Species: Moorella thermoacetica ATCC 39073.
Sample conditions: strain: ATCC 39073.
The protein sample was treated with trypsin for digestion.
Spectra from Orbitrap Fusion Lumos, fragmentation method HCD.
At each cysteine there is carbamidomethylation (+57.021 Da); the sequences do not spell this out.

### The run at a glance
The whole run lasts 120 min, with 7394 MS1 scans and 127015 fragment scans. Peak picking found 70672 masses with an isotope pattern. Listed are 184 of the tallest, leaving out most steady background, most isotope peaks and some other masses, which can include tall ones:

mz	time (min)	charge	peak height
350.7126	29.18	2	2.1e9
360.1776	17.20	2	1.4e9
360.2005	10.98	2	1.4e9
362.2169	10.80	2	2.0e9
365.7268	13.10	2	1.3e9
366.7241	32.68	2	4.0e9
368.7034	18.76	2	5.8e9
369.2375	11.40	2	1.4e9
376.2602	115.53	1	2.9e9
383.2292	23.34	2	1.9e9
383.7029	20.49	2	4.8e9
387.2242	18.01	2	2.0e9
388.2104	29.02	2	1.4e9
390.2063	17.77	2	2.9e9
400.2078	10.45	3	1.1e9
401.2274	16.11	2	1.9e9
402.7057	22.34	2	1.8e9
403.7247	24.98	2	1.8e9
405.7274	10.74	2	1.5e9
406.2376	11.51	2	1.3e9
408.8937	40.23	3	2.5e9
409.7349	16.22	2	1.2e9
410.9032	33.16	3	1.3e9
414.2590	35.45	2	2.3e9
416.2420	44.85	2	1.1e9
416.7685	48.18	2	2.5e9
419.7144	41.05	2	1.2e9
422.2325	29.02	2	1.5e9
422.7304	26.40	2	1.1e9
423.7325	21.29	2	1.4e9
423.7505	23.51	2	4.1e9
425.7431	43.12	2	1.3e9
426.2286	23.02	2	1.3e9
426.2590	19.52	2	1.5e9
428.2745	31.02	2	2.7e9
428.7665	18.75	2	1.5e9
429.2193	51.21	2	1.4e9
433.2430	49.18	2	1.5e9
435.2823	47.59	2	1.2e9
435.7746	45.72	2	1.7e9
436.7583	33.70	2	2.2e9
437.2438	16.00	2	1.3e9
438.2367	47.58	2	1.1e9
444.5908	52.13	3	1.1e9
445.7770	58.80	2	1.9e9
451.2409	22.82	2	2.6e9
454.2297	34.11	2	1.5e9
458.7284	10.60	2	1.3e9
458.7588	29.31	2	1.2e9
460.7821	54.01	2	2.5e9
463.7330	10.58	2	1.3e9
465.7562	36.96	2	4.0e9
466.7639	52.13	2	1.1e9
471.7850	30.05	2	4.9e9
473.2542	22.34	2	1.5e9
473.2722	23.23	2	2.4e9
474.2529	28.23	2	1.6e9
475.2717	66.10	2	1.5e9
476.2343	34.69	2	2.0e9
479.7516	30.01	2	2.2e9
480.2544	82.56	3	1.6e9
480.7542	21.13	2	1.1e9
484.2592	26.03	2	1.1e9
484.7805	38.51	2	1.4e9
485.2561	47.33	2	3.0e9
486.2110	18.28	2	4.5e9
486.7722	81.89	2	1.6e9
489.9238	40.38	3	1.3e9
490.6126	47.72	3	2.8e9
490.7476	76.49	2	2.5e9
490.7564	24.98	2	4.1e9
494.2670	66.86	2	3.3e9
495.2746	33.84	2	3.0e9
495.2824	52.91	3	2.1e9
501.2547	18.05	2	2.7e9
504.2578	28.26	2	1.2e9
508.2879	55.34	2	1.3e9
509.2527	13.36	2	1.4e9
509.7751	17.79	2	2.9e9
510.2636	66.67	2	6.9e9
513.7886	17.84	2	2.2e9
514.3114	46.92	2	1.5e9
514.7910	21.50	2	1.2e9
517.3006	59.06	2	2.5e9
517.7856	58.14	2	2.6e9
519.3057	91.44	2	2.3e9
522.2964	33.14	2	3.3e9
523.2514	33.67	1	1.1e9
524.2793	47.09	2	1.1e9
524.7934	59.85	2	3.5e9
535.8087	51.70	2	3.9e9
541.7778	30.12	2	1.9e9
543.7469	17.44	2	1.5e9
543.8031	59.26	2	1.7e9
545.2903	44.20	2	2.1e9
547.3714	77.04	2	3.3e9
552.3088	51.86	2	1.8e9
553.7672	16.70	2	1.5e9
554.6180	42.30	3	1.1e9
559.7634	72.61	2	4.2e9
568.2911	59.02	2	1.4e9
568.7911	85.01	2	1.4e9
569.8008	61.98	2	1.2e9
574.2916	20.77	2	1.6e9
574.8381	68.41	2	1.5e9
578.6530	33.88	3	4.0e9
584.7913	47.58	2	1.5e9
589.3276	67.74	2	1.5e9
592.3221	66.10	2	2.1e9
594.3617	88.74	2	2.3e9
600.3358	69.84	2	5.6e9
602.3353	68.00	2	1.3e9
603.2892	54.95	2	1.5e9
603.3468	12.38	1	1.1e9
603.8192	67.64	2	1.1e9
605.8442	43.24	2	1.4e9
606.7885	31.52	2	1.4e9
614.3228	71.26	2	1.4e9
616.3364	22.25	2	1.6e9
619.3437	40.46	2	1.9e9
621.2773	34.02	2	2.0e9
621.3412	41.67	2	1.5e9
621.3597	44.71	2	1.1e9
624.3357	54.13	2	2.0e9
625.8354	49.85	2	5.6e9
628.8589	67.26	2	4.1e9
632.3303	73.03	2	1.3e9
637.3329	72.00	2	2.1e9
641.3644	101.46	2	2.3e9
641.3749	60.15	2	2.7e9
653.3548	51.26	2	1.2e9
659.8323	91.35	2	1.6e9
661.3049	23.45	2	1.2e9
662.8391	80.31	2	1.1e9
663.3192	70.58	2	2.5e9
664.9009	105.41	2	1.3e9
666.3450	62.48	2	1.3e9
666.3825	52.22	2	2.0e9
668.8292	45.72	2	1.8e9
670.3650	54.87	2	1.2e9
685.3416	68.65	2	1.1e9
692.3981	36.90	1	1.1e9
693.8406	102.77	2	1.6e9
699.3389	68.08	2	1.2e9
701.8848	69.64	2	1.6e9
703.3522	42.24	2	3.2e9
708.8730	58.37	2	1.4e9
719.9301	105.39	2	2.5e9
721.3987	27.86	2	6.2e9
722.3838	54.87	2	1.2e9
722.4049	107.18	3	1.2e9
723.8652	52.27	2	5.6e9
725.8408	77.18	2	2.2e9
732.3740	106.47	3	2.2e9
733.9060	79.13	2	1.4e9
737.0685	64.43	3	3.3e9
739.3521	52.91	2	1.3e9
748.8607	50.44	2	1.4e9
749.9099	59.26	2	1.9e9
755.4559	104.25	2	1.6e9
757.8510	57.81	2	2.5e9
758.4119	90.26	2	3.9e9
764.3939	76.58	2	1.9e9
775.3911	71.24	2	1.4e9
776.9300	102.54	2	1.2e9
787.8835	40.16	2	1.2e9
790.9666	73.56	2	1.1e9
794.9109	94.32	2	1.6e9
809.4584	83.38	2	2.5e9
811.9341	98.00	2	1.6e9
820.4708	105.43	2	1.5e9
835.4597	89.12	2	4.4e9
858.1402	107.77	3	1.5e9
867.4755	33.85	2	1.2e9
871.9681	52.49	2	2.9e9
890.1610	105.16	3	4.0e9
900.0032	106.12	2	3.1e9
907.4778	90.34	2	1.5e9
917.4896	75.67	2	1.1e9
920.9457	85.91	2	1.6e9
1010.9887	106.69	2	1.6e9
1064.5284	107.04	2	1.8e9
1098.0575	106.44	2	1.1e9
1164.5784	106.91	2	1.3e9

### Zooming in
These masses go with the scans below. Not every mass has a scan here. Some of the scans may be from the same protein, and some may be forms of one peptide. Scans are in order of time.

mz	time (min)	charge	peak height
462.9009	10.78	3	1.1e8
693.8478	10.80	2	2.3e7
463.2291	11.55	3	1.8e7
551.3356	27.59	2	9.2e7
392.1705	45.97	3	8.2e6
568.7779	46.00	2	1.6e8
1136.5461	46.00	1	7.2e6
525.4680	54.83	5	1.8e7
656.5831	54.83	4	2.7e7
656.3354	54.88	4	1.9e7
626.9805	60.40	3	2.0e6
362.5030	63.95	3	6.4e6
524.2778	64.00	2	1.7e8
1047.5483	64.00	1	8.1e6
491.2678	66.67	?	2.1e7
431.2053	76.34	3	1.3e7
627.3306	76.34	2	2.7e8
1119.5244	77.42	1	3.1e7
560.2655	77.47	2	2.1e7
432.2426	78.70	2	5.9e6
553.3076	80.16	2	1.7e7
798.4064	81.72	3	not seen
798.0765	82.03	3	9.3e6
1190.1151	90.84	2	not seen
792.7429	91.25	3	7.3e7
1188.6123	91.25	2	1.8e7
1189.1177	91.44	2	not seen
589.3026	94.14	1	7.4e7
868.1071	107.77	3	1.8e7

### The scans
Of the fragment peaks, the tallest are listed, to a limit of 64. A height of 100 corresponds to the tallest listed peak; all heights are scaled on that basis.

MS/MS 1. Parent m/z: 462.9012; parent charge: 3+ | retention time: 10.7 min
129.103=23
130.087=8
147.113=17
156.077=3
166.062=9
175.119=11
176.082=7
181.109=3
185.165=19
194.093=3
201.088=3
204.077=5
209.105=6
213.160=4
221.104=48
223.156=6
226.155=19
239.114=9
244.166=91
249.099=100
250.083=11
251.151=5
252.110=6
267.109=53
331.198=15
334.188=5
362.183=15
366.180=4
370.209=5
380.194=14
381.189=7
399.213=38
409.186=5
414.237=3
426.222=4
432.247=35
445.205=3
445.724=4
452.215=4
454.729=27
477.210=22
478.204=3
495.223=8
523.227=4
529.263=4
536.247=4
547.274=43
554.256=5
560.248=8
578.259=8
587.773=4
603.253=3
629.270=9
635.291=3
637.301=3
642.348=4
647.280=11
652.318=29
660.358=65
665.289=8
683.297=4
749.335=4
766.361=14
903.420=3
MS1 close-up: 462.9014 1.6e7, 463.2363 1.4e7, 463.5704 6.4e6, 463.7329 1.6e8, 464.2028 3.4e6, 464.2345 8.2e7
Candidate sequences:
#1 LVAEAHNPENHR, probable
From: LL-diaminopimelate aminotransferase (dapL, Q2RK33)
Fragment matches: 175.12: y1; 426.22: y3; 652.32: y5; 766.36: y6; 903.42: y7; 452.22: y7^2; 587.77: y10^2; 637.30: y11^2; 213.16: b2; 635.29: y5-NH3; 749.34: y6-NH3; 529.26: b10-H2O^2; 185.17: a2
Probably co-isolated: EHIDTSPK, charge 2, m/z 463.73; its peaks: 147.11: y1; 244.17: y2; 267.11: b2; 331.20: y3; 380.19: b3; 432.25: y4; 495.22: b4; 547.27: y5; 660.36: y6; 683.30: b6

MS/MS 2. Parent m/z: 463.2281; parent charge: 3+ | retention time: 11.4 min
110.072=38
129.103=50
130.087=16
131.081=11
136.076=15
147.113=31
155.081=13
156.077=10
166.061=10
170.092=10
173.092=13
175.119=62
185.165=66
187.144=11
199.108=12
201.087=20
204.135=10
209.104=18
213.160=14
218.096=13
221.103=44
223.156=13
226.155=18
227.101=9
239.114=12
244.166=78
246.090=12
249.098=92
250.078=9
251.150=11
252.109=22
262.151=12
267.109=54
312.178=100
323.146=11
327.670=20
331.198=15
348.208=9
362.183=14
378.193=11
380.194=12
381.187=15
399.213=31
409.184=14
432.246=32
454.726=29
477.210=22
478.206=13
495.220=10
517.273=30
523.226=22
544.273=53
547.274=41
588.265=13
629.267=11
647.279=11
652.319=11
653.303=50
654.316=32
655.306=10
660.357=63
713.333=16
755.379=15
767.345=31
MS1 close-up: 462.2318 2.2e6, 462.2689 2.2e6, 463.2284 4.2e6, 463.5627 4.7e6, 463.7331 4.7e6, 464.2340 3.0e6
Compared with scan 1, the neutral mass is about 0.98 Da heavier. The peaks in common include scan 1's b2 and y1. Moved by the same mass, divided by the ion's charge: scan 1's y5 to 653.30, y6 to 767.35, y10^2 to 588.27.
Candidate sequences:
#1 LVAEAHNPEN(deam)HR, uncertain
From: LL-diaminopimelate aminotransferase (dapL, Q2RK33), if the peptide is right
Fragment matches: 175.12: y1; 312.18: y2; 653.30: y5; 767.35: y6; 588.27: y10^2; 213.16: b2; 185.17: a2; 323.15: int(AHN); 409.18: int(AEAH); 478.21: int(HNPE); 110.07: immonium H

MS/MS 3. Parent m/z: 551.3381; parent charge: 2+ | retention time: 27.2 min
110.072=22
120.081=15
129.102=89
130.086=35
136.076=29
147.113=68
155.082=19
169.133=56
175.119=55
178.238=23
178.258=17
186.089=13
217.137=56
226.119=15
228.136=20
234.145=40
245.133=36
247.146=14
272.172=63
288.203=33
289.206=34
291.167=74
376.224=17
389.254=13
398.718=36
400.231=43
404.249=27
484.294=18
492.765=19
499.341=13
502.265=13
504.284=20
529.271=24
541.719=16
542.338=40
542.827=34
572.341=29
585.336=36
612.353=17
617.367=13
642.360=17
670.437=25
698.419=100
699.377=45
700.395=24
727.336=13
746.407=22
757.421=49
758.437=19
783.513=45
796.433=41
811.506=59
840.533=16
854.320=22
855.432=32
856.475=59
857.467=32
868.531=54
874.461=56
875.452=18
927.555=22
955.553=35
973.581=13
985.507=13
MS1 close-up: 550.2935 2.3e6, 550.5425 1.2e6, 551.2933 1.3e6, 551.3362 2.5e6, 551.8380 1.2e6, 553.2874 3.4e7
Candidate sequences:
#1 REVVTLIGSK, secure
From: LL-diaminopimelate aminotransferase (dapL, Q2RK33)
Fragment matches: 147.11: y1; 234.15: y2; 291.17: y3; 404.25: y4; 484.29: b4; 585.34: b5; 698.42: b6; 811.51: b7; 868.53: b8; 955.55: b9; 129.10: y1-H2O; 130.09: y1-NH3; 927.56: y9-H2O; 783.51: a7; 840.53: a8; 542.34: p-H2O^2; 542.83: p-NH3^2
Probably co-isolated: KGNLAGAAGDPGLEPQR, charge 3, m/z 550.96; its peaks: 175.12: y1; 400.23: y3; 529.27: y4; 642.36: y5; 699.38: y6; 796.43: y7; 855.43: b10

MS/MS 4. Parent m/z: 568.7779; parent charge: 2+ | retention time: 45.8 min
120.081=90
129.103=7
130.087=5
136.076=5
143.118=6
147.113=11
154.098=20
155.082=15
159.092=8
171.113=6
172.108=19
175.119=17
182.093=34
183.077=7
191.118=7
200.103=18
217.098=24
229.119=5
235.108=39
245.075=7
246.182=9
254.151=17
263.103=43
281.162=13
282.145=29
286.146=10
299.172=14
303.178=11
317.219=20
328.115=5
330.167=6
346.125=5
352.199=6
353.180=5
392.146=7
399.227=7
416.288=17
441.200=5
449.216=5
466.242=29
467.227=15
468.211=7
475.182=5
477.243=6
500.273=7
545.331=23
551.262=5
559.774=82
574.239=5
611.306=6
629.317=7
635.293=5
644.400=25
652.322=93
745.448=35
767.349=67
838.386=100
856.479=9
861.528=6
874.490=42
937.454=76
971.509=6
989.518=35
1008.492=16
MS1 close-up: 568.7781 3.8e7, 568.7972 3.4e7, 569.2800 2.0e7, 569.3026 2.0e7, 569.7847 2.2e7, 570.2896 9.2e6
Candidate sequences:
#1 QAVADWYQR, secure
From: LL-diaminopimelate aminotransferase (dapL, Q2RK33)
Fragment matches: 175.12: y1; 303.18: y2; 466.24: y3; 652.32: y4; 767.35: y5; 838.39: y6; 937.45: y7; 1008.49: y8; 200.10: b2; 299.17: b3; 449.22: y3-NH3; 635.29: y4-NH3; 182.09: b2-H2O; 183.08: b2-NH3; 281.16: b3-H2O; 282.15: b3-NH3; 352.20: b4-H2O; 353.18: b4-NH3; 467.23: b5-H2O; 468.21: b5-NH3; 172.11: a2; 559.77: p-H2O^2; 143.12: int(AV-CO); 171.11: int(AV); 136.08: immonium Y; 159.09: immonium W
Probably co-isolated: FDETVEVAVK, charge 2, m/z 568.80; its peaks: 147.11: y1; 246.18: y2; 263.10: b2; 317.22: y3; 392.15: b3; 416.29: y4; 545.33: y5; 644.40: y6; 745.45: y7; 874.49: y8; 989.52: y9

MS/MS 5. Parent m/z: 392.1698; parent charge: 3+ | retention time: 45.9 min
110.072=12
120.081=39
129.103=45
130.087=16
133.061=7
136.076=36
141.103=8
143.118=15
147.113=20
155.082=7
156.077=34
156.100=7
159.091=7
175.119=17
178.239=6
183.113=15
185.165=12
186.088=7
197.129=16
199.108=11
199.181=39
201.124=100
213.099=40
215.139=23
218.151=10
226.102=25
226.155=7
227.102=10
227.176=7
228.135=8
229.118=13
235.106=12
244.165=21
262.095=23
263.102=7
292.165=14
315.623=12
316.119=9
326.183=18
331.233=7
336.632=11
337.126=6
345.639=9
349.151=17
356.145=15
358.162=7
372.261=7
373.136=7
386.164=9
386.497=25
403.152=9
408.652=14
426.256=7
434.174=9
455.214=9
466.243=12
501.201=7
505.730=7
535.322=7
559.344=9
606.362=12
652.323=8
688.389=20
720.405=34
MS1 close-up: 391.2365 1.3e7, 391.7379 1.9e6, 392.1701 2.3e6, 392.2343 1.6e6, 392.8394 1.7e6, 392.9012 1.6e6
Candidate sequences:
#1 QAVADWYQR + a calcium ion in place of two protons (+37.947 Da) (site open), outside chance
From: LL-diaminopimelate aminotransferase (dapL, Q2RK33), if the peptide is right
Fragment matches: 175.12: y1; 466.24: y3; 652.32: y4; 403.15: y5^2; 386.16: p-H2O^3; 386.50: p-NH3^3; 136.08: immonium Y; 159.09: immonium W

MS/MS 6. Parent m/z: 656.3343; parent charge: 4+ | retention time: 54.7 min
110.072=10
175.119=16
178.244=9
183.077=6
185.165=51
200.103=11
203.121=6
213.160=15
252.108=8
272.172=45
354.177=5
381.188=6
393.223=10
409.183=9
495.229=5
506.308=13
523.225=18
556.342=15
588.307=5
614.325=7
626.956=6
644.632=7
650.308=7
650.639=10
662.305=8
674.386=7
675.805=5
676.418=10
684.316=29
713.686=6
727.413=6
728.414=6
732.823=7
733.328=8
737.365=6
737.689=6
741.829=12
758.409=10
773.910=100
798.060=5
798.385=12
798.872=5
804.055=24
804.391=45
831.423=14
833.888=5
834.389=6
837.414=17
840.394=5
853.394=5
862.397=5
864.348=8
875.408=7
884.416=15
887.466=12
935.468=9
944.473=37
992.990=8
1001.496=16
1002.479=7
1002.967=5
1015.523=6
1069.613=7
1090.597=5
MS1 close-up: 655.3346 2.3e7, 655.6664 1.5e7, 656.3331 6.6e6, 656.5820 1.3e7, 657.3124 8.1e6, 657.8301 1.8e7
Candidate sequences:
#1 LVAEAHNPEN(deam)HRYPTSEGLLAFR, secure
From: LL-diaminopimelate aminotransferase (dapL, Q2RK33)
Fragment matches: 175.12: y1; 393.22: y3; 506.31: y4; 676.42: y6; 1090.60: y10; 773.91: y13^2; 831.42: y14^2; 944.47: y16^2; 1001.50: y17^2; 713.69: y18^3; 737.37: y19^3; 804.06: y21^3; 213.16: b2; 1002.48: b18^2; 935.47: y16-H2O^2; 992.99: y17-NH3^2; 185.17: a2; 252.11: int(HN); 409.18: int(AEAH); 110.07: immonium H; 804.39: y21^3+i

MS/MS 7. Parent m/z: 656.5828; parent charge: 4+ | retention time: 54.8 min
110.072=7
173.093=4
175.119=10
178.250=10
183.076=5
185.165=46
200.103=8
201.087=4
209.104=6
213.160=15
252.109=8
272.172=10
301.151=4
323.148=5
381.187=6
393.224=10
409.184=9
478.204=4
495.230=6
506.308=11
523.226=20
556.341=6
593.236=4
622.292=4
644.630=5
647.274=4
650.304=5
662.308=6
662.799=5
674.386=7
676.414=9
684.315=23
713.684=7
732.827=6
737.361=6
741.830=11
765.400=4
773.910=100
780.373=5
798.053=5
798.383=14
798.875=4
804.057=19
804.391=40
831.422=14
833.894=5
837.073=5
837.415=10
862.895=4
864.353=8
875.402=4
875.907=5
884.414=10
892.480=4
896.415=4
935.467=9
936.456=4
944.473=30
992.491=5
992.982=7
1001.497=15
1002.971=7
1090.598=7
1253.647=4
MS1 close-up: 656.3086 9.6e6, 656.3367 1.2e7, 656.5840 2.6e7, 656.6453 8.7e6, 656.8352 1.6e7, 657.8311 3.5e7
Candidate sequences:
#1 LVAEAHNPEN(deam)HRYPTSEGLLAFR selected as M+1, probable
From: LL-diaminopimelate aminotransferase (dapL, Q2RK33)
Fragment matches: 175.12: y1; 393.22: y3; 506.31: y4; 676.41: y6; 892.48: y8; 1090.60: y10; 1253.65: y11; 773.91: y13^2; 831.42: y14^2; 944.47: y16^2; 1001.50: y17^2; 713.68: y18^3; 737.36: y19^3; 780.37: y20^3; 804.06: y21^3; 837.07: y22^3; 213.16: b2; 765.40: y13-NH3^2; 935.47: y16-H2O^2; 992.49: y17-H2O^2; 992.98: y17-NH3^2; 185.17: a2; 173.09: int(AE-CO); 183.08: int(AE-H2O); 201.09: int(AE); 209.10: int(AH); 252.11: int(HN); 323.15: int(AHN); 409.18: int(AEAH); 478.20: int(HNPE); 110.07: immonium H; 804.39: y21^3+i

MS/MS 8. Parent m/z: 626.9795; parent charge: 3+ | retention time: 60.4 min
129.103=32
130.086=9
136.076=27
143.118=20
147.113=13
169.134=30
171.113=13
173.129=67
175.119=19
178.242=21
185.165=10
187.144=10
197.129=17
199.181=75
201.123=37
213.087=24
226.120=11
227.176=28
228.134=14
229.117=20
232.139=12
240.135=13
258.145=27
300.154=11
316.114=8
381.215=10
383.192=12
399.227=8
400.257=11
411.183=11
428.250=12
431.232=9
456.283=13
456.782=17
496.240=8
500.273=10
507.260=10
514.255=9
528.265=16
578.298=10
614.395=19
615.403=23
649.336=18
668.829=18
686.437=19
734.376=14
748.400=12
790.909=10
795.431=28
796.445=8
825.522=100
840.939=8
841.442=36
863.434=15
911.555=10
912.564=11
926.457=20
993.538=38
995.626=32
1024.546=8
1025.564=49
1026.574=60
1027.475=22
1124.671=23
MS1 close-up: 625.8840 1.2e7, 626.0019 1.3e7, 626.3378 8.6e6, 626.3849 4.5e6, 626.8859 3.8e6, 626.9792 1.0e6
Candidate sequences:
#1 SLGIGDPDMPTPSHVIDK, probable
From: LL-diaminopimelate aminotransferase (dapL, Q2RK33)
Fragment matches: 147.11: y1; 795.43: y7; 993.54: y9; 668.83: y12^2; 201.12: b2; 258.15: b3; 428.25: b5; 129.10: y1-H2O; 130.09: y1-NH3; 456.28: y4-H2O; 240.14: b3-H2O; 173.13: a2; 400.26: a5; 228.13: int(GIG); 383.19: int(IGDP)

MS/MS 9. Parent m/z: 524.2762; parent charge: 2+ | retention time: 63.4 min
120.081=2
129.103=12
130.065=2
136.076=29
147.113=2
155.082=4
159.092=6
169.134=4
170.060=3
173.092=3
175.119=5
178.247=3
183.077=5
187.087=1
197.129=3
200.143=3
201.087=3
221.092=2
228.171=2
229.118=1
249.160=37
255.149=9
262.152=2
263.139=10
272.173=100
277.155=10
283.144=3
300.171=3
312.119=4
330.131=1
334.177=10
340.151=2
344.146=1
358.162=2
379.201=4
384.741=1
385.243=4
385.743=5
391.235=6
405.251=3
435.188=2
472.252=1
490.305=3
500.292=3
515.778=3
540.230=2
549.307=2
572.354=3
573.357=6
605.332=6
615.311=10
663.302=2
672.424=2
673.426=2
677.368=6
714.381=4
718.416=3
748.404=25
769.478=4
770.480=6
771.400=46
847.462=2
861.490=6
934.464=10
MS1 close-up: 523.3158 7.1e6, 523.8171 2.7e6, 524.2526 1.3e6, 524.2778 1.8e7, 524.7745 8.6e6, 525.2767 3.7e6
Candidate sequences:
#1 LYGVDLDPR, secure
From: LL-diaminopimelate aminotransferase (dapL, Q2RK33)
Fragment matches: 175.12: y1; 272.17: y2; 615.31: y5; 714.38: y6; 771.40: y7; 934.46: y8; 277.16: b2; 334.18: b3; 255.15: y2-NH3; 249.16: a2; 221.09: int(YG); 229.12: int(DL); 344.15: int(DLD); 435.19: int(YGVD); 136.08: immonium Y
Probably co-isolated: WLAGAGITMK, charge 2, m/z 524.29; its peaks: 147.11: y1; 300.17: b2; 379.20: y3; 549.31: y5; 677.37: y7; 748.40: y8; 861.49: y9

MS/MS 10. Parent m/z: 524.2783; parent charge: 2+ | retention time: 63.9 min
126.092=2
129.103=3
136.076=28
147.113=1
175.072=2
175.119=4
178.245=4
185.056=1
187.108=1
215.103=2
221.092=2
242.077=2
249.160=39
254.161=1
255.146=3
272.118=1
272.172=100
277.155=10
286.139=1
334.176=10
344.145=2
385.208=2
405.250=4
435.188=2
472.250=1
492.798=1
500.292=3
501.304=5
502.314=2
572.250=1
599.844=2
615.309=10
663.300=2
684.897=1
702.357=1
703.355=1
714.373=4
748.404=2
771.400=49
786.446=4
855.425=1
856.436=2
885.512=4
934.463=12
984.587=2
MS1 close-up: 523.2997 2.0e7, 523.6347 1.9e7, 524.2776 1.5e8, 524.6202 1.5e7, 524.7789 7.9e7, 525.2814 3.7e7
The same precursor as scan 9. Shared peaks include that scan's b2, b3, y1, y2, y5, y6, y7 and y8.
Candidate sequences:
#1 LYGVDLDPR, secure
From: LL-diaminopimelate aminotransferase (dapL, Q2RK33)
Fragment matches: 175.12: y1; 272.17: y2; 615.31: y5; 714.37: y6; 771.40: y7; 934.46: y8; 277.16: b2; 334.18: b3; 254.16: y2-H2O; 255.15: y2-NH3; 855.43: b8-H2O; 249.16: a2; 187.11: int(VD-CO); 215.10: int(VD); 221.09: int(YG); 344.15: int(DLD); 385.21: int(GVDL); 435.19: int(YGVD); 136.08: immonium Y

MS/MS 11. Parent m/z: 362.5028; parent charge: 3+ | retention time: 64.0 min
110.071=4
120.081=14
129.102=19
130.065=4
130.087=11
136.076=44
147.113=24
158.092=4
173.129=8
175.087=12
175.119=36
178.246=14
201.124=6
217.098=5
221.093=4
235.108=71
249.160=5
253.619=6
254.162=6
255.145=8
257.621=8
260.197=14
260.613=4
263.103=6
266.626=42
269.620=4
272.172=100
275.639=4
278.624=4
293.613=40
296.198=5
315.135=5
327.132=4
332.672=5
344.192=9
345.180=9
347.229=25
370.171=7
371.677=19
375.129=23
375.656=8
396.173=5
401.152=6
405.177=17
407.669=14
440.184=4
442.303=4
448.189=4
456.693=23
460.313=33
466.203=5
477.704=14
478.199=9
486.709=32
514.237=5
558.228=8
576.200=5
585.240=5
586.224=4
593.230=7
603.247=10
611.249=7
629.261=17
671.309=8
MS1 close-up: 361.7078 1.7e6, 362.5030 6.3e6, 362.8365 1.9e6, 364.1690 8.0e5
Candidate sequences:
#1 LYGVDLDPR with a calcium ion in place of two protons (+37.947 Da) (unlocalised), probable
From: LL-diaminopimelate aminotransferase (dapL, Q2RK33)
Fragment matches: 175.12: y1; 272.17: y2; 327.13: y5^2; 405.18: y7^2; 486.71: y8^2; 586.22: b5; 158.09: y1-NH3; 254.16: y2-H2O; 255.15: y2-NH3; 370.17: y3-NH3; 396.17: y7-H2O^2; 477.70: y8-H2O^2; 478.20: y8-NH3^2; 249.16: a2; 136.08: immonium Y

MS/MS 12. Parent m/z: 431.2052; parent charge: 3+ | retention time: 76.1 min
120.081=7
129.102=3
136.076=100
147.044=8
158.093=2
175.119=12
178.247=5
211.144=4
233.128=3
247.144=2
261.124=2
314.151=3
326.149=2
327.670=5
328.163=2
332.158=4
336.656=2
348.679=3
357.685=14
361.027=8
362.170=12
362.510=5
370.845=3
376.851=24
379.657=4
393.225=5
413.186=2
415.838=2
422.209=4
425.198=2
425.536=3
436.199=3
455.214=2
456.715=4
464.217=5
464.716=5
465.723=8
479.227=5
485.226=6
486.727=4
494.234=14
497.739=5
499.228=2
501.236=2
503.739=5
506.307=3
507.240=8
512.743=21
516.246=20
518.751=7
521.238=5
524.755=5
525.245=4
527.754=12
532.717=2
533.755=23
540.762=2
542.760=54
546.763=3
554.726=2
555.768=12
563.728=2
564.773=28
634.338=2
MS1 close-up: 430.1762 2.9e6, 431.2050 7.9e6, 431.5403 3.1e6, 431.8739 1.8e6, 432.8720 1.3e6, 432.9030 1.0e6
Compared with scan 6, this peptide measures about 1330.71 Da lighter. Recurring here: scan 6's y1, y3 and y4.
Candidate sequences:
#1 YPTSEGLLAFR + a calcium ion in place of two protons (+37.947 Da) (site open), probable
From: LL-diaminopimelate aminotransferase (dapL, Q2RK33)
Fragment matches: 175.12: y1; 393.23: y3; 506.31: y4; 422.21: y7^2; 465.72: y8^2; 516.25: y9^2; 564.77: y10^2; 376.85: y10^3; 261.12: b2; 362.17: b3; 158.09: y1-NH3; 456.72: y8-H2O^2; 507.24: y9-H2O^2; 555.77: y10-H2O^2; 233.13: a2; 425.20: p-H2O^3; 120.08: immonium F; 136.08: immonium Y; 425.54: p-H2O^3+i

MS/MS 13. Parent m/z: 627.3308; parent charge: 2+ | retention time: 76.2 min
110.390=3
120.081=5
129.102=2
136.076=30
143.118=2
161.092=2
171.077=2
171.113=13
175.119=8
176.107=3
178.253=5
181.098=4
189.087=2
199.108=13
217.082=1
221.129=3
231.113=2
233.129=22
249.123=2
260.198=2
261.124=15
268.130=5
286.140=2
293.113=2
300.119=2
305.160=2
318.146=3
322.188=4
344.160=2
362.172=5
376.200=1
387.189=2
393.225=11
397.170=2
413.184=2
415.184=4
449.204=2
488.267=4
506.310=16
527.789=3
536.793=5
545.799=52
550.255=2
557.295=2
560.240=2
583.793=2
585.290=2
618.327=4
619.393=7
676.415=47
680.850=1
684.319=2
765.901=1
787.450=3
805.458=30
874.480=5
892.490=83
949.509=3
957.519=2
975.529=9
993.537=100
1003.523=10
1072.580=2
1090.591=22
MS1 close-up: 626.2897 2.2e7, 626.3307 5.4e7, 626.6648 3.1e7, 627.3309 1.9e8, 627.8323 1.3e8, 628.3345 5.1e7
Against scan 12, this peptide measures about 37.95 Da lighter. Shared peaks include scan 12's b2, b3, y1, y3 and y4. Moved by the same mass, divided by the ion's charge: scan 12's y10^2 to 545.80.
Candidate sequences:
#1 YPTSEGLLAFR, secure
From: LL-diaminopimelate aminotransferase (dapL, Q2RK33)
Fragment matches: 175.12: y1; 322.19: y2; 393.23: y3; 506.31: y4; 619.39: y5; 676.42: y6; 805.46: y7; 892.49: y8; 993.54: y9; 1090.59: y10; 545.80: y10^2; 261.12: b2; 362.17: b3; 449.20: b4; 305.16: y2-NH3; 376.20: y3-NH3; 787.45: y7-H2O; 874.48: y8-H2O; 975.53: y9-H2O; 488.27: y9-H2O^2; 1072.58: y10-H2O; 536.79: y10-H2O^2; 344.16: b3-H2O; 560.24: b5-H2O; 233.13: a2; 618.33: p-H2O^2; 143.12: int(GL-CO); 161.09: int(TS-CO); 171.08: int(TS-H2O); 171.11: int(GL); 181.10: int(PT-H2O); 189.09: int(TS); 199.11: int(PT); 217.08: int(SE); 268.13: int(PTS-H2O); 286.14: int(PTS); 387.19: int(SEGL); 415.18: int(PTSE); 585.29: int(PTSEGL); 120.08: immonium F; 136.08: immonium Y

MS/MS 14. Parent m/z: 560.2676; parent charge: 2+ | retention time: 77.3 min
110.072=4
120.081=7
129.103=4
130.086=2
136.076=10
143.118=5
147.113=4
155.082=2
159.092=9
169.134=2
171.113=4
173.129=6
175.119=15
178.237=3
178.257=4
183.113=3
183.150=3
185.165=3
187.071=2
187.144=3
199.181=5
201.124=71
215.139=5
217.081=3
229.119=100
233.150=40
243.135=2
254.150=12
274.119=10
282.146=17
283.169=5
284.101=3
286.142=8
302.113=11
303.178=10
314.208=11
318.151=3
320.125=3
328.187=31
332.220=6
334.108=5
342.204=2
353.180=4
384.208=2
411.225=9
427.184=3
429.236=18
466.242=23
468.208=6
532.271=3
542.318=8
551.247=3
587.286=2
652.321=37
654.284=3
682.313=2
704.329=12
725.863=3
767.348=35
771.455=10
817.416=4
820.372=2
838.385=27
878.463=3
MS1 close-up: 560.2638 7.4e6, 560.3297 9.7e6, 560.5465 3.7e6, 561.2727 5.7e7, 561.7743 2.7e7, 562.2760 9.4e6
Against scan 4, this peptide measures about 17.02 Da lighter. Shared peaks include scan 4's y1, y2, y3, y4, y5 and y6. Shifted by that mass: that scan's b3 to 282.15.
Candidate sequences:
#1 (pyro)-QAVADWYQR, secure
From: LL-diaminopimelate aminotransferase (dapL, Q2RK33)
Fragment matches: 175.12: y1; 303.18: y2; 466.24: y3; 652.32: y4; 767.35: y5; 838.39: y6; 282.15: b3; 353.18: b4; 468.21: b5; 654.28: b6; 318.15: y4-NH3^2; 820.37: y6-H2O; 155.08: a2; 254.15: a3; 286.14: int(VAD); 136.08: immonium Y; 159.09: immonium W

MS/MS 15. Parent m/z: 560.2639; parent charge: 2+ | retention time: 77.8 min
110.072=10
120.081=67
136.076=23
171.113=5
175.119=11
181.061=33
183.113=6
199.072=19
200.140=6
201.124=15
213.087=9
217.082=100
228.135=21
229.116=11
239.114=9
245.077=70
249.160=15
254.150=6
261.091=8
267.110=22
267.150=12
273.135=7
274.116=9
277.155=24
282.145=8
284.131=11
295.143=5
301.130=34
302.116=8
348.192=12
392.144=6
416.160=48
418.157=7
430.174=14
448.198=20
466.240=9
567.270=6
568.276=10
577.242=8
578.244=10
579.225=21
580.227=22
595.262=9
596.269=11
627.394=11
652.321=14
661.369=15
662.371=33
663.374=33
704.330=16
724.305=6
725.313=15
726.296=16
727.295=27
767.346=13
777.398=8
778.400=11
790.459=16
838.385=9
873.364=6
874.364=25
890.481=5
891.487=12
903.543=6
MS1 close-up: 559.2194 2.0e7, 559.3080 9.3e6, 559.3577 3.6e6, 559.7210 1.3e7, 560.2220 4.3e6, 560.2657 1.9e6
Same precursor as scan 14. The peaks in common include that scan's b3, y1, y3, y4, y5 and y6.
Candidate sequences:
#1 (pyro)-QAVADWYQR, probable
From: LL-diaminopimelate aminotransferase (dapL, Q2RK33)
Fragment matches: 175.12: y1; 466.24: y3; 652.32: y4; 767.35: y5; 838.39: y6; 282.15: b3; 254.15: a3; 136.08: immonium Y

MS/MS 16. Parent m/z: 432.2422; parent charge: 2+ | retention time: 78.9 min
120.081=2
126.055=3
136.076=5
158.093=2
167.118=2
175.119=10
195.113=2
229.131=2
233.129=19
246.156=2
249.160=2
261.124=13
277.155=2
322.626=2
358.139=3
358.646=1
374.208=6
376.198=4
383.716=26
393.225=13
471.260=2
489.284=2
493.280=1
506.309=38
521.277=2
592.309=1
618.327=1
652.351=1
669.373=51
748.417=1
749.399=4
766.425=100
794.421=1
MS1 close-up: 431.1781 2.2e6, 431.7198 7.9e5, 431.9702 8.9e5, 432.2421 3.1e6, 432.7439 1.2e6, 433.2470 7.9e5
Candidate sequences:
#1 PPYLFAR, secure
From: LL-diaminopimelate aminotransferase (dapL, Q2RK33)
Fragment matches: 175.12: y1; 246.16: y2; 393.23: y3; 506.31: y4; 669.37: y5; 766.43: y6; 383.72: y6^2; 195.11: b2; 471.26: b4; 618.33: b5; 158.09: y1-NH3; 229.13: y2-NH3; 376.20: y3-NH3; 489.28: y4-NH3; 652.35: y5-NH3; 749.40: y6-NH3; 167.12: a2; 233.13: int(PY-CO); 249.16: int(YL-CO); 261.12: int(PY); 277.16: int(YL); 374.21: int(PYL); 521.28: int(PYLF); 592.31: int(PYLFA); 120.08: immonium F; 136.08: immonium Y

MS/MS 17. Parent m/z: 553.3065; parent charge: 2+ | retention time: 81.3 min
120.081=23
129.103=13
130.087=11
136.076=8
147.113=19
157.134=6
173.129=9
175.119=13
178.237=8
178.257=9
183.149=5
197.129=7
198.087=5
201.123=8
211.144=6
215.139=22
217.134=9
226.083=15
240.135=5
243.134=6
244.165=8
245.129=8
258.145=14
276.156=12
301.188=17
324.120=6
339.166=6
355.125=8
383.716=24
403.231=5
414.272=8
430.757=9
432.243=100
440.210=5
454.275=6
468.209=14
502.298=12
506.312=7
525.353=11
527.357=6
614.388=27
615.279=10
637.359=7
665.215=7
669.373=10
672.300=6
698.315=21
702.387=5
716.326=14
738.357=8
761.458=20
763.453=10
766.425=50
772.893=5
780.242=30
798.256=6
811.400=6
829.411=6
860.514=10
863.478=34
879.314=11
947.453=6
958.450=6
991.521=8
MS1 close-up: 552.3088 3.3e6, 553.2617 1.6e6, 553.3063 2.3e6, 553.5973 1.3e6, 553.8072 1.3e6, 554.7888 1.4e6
Against scan 16, this peptide measures about 242.13 Da heavier. Shared peaks include that scan's y1, y4, y5, y6 and y6^2.
Candidate sequences:
#1 ELPPYLFAR, secure
From: LL-diaminopimelate aminotransferase (dapL, Q2RK33)
Fragment matches: 175.12: y1; 506.31: y4; 669.37: y5; 766.43: y6; 383.72: y6^2; 863.48: y7; 432.24: y7^2; 243.13: b2; 215.14: a2; 120.08: immonium F; 136.08: immonium Y
Probably co-isolated: EDGHEDDVFSLIGPK, charge 3, m/z 553.26; its peaks: 147.11: y1; 244.17: y2; 301.19: y3; 414.27: y4; 527.36: y5; 614.39: y6; 761.46: y7; 798.26: b7

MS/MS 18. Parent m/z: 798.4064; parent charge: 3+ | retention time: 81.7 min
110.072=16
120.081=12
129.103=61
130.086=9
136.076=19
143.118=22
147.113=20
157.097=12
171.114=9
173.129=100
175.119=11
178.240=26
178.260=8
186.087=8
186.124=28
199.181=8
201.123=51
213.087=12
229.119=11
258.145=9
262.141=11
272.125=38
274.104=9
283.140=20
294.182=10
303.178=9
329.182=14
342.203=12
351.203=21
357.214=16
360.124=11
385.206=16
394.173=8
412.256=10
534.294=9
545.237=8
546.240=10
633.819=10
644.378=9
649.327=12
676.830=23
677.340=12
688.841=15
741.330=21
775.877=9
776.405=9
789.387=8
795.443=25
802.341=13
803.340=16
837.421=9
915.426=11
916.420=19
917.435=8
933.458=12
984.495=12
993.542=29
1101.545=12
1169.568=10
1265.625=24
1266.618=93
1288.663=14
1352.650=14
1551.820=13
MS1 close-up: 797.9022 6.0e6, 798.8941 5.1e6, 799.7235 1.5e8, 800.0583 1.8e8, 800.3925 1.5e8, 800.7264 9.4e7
Candidate sequences:
#1 GVDIISLGIGDPDM(ox)PTPSHVIDK selected as M+1, probable
From: LL-diaminopimelate aminotransferase (dapL, Q2RK33)
Fragment matches: 147.11: y1; 262.14: y2; 795.44: y7; 993.54: y9; 1352.65: y12; 676.83: y12^2; 157.10: b2; 272.13: b3; 385.21: b4; 130.09: y1-NH3; 357.21: y3-H2O; 129.10: a2; 258.15: int(SLG); 342.20: int(DII); 360.12: int(PDM(ox)); 649.33: int(PSHVID); 110.07: immonium H

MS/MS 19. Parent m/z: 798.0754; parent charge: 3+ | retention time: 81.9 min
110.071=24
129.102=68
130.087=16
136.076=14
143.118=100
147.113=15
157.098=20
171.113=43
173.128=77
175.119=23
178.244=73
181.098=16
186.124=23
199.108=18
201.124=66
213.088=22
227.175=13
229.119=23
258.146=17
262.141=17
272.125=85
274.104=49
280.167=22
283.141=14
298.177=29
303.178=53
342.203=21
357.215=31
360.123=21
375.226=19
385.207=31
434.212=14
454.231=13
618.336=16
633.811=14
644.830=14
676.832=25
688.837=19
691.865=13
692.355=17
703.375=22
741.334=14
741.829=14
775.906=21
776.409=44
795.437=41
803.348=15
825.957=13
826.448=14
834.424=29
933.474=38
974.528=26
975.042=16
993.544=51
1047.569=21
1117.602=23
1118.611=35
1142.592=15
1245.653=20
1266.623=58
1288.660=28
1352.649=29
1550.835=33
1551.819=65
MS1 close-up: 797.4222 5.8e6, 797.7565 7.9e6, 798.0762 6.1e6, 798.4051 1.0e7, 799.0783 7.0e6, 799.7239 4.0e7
Against scan 8, the neutral mass is about 513.29 Da heavier. Recurring here: scan 8's y1, y7 and y9.
Candidate sequences:
#1 GVDIISLGIGDPDM(ox)PTPSHVIDK, probable
From: LL-diaminopimelate aminotransferase (dapL, Q2RK33)
Fragment matches: 147.11: y1; 262.14: y2; 375.23: y3; 795.44: y7; 993.54: y9; 1352.65: y12; 676.83: y12^2; 157.10: b2; 272.13: b3; 385.21: b4; 130.09: y1-NH3; 357.22: y3-H2O; 1288.66: y12-CH4SO; 644.83: y12-CH4SO^2; 129.10: a2; 258.15: int(SLG); 342.20: int(DII); 360.12: int(PDM(ox)); 110.07: immonium H

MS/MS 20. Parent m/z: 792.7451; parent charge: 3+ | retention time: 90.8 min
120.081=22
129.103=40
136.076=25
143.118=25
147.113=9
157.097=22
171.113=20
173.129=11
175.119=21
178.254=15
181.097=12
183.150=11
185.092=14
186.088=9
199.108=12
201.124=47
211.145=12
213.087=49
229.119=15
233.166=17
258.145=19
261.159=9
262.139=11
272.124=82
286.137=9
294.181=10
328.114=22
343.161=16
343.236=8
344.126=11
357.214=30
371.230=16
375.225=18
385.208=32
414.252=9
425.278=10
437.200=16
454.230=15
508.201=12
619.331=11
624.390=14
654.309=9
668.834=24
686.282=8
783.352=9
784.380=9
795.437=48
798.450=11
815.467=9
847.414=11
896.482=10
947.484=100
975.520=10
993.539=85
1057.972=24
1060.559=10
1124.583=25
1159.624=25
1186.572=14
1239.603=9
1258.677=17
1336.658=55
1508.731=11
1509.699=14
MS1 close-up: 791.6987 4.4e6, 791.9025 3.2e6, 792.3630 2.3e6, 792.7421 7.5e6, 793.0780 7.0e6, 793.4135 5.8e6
Compared with scan 19, the neutral mass is about 15.99 Da lighter. The peaks in common include that scan's b2, b3, b4, y1, y2, y3, y7 and y9. Shifted by that mass, divided by the ion's charge: that scan's y12 to 1336.66, y12^2 to 668.83.
Candidate sequences:
#1 GVDIISLGIGDPDMPTPSHVIDK, secure
From: LL-diaminopimelate aminotransferase (dapL, Q2RK33)
Fragment matches: 147.11: y1; 262.14: y2; 375.23: y3; 795.44: y7; 896.48: y8; 993.54: y9; 1124.58: y10; 1239.60: y11; 1336.66: y12; 668.83: y12^2; 157.10: b2; 272.12: b3; 385.21: b4; 357.21: y3-H2O; 975.52: y9-H2O; 129.10: a2; 258.15: int(SLG); 286.14: int(IGD); 328.11: int(DPD); 343.16: int(GIGD); 344.13: int(PDM); 371.23: int(ISLG)

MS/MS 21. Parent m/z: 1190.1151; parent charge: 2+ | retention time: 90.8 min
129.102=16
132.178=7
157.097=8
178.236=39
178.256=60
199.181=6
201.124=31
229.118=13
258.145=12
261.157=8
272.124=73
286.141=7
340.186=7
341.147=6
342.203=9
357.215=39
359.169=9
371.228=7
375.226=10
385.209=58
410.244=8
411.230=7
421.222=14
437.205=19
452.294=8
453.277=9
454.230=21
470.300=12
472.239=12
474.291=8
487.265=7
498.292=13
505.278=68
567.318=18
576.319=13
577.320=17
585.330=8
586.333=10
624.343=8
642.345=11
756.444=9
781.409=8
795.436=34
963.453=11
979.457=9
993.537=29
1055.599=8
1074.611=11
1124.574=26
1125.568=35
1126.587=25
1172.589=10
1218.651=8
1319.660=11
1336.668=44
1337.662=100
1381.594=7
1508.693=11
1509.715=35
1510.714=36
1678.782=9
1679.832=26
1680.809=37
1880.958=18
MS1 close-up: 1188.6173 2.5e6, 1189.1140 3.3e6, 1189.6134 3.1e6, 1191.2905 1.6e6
Candidate sequences:
#1 GVDIISLGIGDPDMPTPSHVIDK selected as M+3, secure
From: LL-diaminopimelate aminotransferase (dapL, Q2RK33)
Fragment matches: 375.23: y3; 474.29: y4; 795.44: y7; 993.54: y9; 1124.57: y10; 1336.67: y12; 1508.69: y14; 1678.78: y16; 157.10: b2; 272.12: b3; 385.21: b4; 498.29: b5; 585.33: b6; 357.22: y3-H2O; 567.32: b6-H2O; 129.10: a2; 470.30: a5; 258.15: int(SLG); 286.14: int(IGD); 342.20: int(DII); 371.23: int(ISLG); 421.22: int(PSHV); 586.33: b6+i; 1125.57: y10+i; 1337.66: y12+i

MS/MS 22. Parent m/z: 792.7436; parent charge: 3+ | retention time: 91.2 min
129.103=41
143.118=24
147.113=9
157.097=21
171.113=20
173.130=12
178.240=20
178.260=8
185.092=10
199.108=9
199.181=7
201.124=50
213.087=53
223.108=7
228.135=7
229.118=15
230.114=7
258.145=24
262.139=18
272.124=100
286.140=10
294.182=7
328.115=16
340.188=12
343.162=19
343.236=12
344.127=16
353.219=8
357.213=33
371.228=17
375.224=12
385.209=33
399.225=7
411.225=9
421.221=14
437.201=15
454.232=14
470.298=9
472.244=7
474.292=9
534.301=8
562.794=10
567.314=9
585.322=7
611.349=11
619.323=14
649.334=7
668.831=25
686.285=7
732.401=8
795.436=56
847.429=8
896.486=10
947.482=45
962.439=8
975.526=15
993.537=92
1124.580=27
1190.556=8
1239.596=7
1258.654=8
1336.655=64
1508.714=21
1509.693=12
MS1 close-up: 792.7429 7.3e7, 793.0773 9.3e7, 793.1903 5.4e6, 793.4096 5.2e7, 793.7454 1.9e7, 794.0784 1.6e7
Same precursor as scan 20 and at about the same time. Recurring here: scan 20's y3, y7, y8, y9, y10, y11, y12 and y12^2.
Candidate sequences:
#1 GVDIISLGIGDPDMPTPSHVIDK, secure
From: LL-diaminopimelate aminotransferase (dapL, Q2RK33)
Fragment matches: 147.11: y1; 262.14: y2; 375.22: y3; 474.29: y4; 611.35: y5; 795.44: y7; 896.49: y8; 993.54: y9; 1124.58: y10; 562.79: y10^2; 1239.60: y11; 1336.66: y12; 668.83: y12^2; 1508.71: y14; 157.10: b2; 272.12: b3; 385.21: b4; 585.32: b6; 357.21: y3-H2O; 975.53: y9-H2O; 567.31: b6-H2O; 129.10: a2; 143.12: int(LG-CO); 171.11: int(LG); 173.13: int(IS-CO); 185.09: int(PS); 199.11: int(PT); 201.12: int(IS); 213.09: int(DP); 228.14: int(GIG); 229.12: int(DI); 258.15: int(SLG); 286.14: int(IGD); 328.12: int(DPD); 343.16: int(GIGD); 344.13: int(PDM); 371.23: int(ISLG); 421.22: int(PSHV); 534.30: int(PSHVI); 619.32: int(PTPSHV); 649.33: int(PSHVID)

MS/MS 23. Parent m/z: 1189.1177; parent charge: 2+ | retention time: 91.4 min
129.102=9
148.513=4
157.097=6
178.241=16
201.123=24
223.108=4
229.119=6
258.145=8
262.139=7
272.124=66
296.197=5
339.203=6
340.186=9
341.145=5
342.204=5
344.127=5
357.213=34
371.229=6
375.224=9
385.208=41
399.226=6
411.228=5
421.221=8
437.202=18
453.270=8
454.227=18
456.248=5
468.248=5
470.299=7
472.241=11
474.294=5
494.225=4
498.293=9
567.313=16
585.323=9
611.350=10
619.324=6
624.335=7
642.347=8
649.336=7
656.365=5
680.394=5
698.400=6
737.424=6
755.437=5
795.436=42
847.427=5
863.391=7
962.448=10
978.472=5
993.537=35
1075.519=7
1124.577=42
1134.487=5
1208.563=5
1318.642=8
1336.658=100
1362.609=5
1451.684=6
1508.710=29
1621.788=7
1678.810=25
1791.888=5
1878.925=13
Candidate sequences:
#1 GVDIISLGIGDPDMPTPSHVIDK selected as M+1, secure
From: LL-diaminopimelate aminotransferase (dapL, Q2RK33)
Fragment matches: 262.14: y2; 375.22: y3; 474.29: y4; 611.35: y5; 795.44: y7; 993.54: y9; 1124.58: y10; 1336.66: y12; 1451.68: y13; 1508.71: y14; 1621.79: y15; 1791.89: y17; 1878.93: y18; 157.10: b2; 272.12: b3; 385.21: b4; 498.29: b5; 585.32: b6; 755.44: b8; 357.21: y3-H2O; 1318.64: y12-H2O; 567.31: b6-H2O; 680.39: b7-H2O; 737.42: b8-H2O; 129.10: a2; 470.30: a5; 201.12: int(IS); 229.12: int(DI); 258.15: int(SLG); 342.20: int(DII); 344.13: int(PDM); 371.23: int(ISLG); 421.22: int(PSHV); 619.32: int(PTPSHV)

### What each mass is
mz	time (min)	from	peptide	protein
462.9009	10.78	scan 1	LVAEAHNPENHR	dapL
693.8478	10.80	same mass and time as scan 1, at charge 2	LVAEAHNPENHR	dapL
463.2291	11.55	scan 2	LVAEAHNPEN(deam)HR (uncertain)	dapL, if the peptide is right
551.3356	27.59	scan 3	REVVTLIGSK	dapL
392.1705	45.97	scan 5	QAVADWYQR and a calcium ion in place of two protons (+37.947 Da), position not fixed by the fragments (only a guess)	dapL, if the peptide is right
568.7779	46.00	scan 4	QAVADWYQR	dapL
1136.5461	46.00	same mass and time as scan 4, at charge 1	QAVADWYQR	dapL
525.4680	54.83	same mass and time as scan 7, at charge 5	LVAEAHNPEN(deam)HRYPTSEGLLAFR selected as M+1	dapL
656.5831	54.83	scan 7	LVAEAHNPEN(deam)HRYPTSEGLLAFR selected as M+1	dapL
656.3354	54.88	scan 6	LVAEAHNPEN(deam)HRYPTSEGLLAFR	dapL
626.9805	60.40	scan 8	SLGIGDPDMPTPSHVIDK	dapL
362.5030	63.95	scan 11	LYGVDLDPR plus a calcium ion in place of two protons (+37.947 Da), site not determined	dapL
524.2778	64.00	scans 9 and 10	LYGVDLDPR	dapL
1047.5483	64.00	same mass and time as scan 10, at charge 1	LYGVDLDPR	dapL
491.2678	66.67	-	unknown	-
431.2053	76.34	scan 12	YPTSEGLLAFR plus a calcium ion in place of two protons (+37.947 Da), site not determined	dapL
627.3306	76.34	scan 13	YPTSEGLLAFR	dapL
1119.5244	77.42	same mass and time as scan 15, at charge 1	(pyro)-QAVADWYQR	dapL
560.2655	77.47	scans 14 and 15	(pyro)-QAVADWYQR	dapL
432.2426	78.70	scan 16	PPYLFAR	dapL
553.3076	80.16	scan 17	ELPPYLFAR	dapL
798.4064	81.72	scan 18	GVDIISLGIGDPDM(ox)PTPSHVIDK selected as M+1	dapL
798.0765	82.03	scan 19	GVDIISLGIGDPDM(ox)PTPSHVIDK	dapL
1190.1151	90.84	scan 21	GVDIISLGIGDPDMPTPSHVIDK selected as M+3	dapL
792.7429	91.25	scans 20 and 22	GVDIISLGIGDPDMPTPSHVIDK	dapL
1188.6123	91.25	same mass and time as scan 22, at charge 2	GVDIISLGIGDPDMPTPSHVIDK	dapL
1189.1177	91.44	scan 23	GVDIISLGIGDPDMPTPSHVIDK selected as M+1	dapL
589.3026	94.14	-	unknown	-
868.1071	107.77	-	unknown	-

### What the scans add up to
- Scans 1, 3, 4, 6, 7, 8, 9, 10, 11, 12, 13, 14, 15, 16, 17, 18, 19, 20, 21, 22 and 23: 10 peptides of LL-diaminopimelate aminotransferase (dapL, Q2RK33). These scans cover residues 9-17 and 29-102 of its 390 residues. Scans 2 and 5 may belong here too.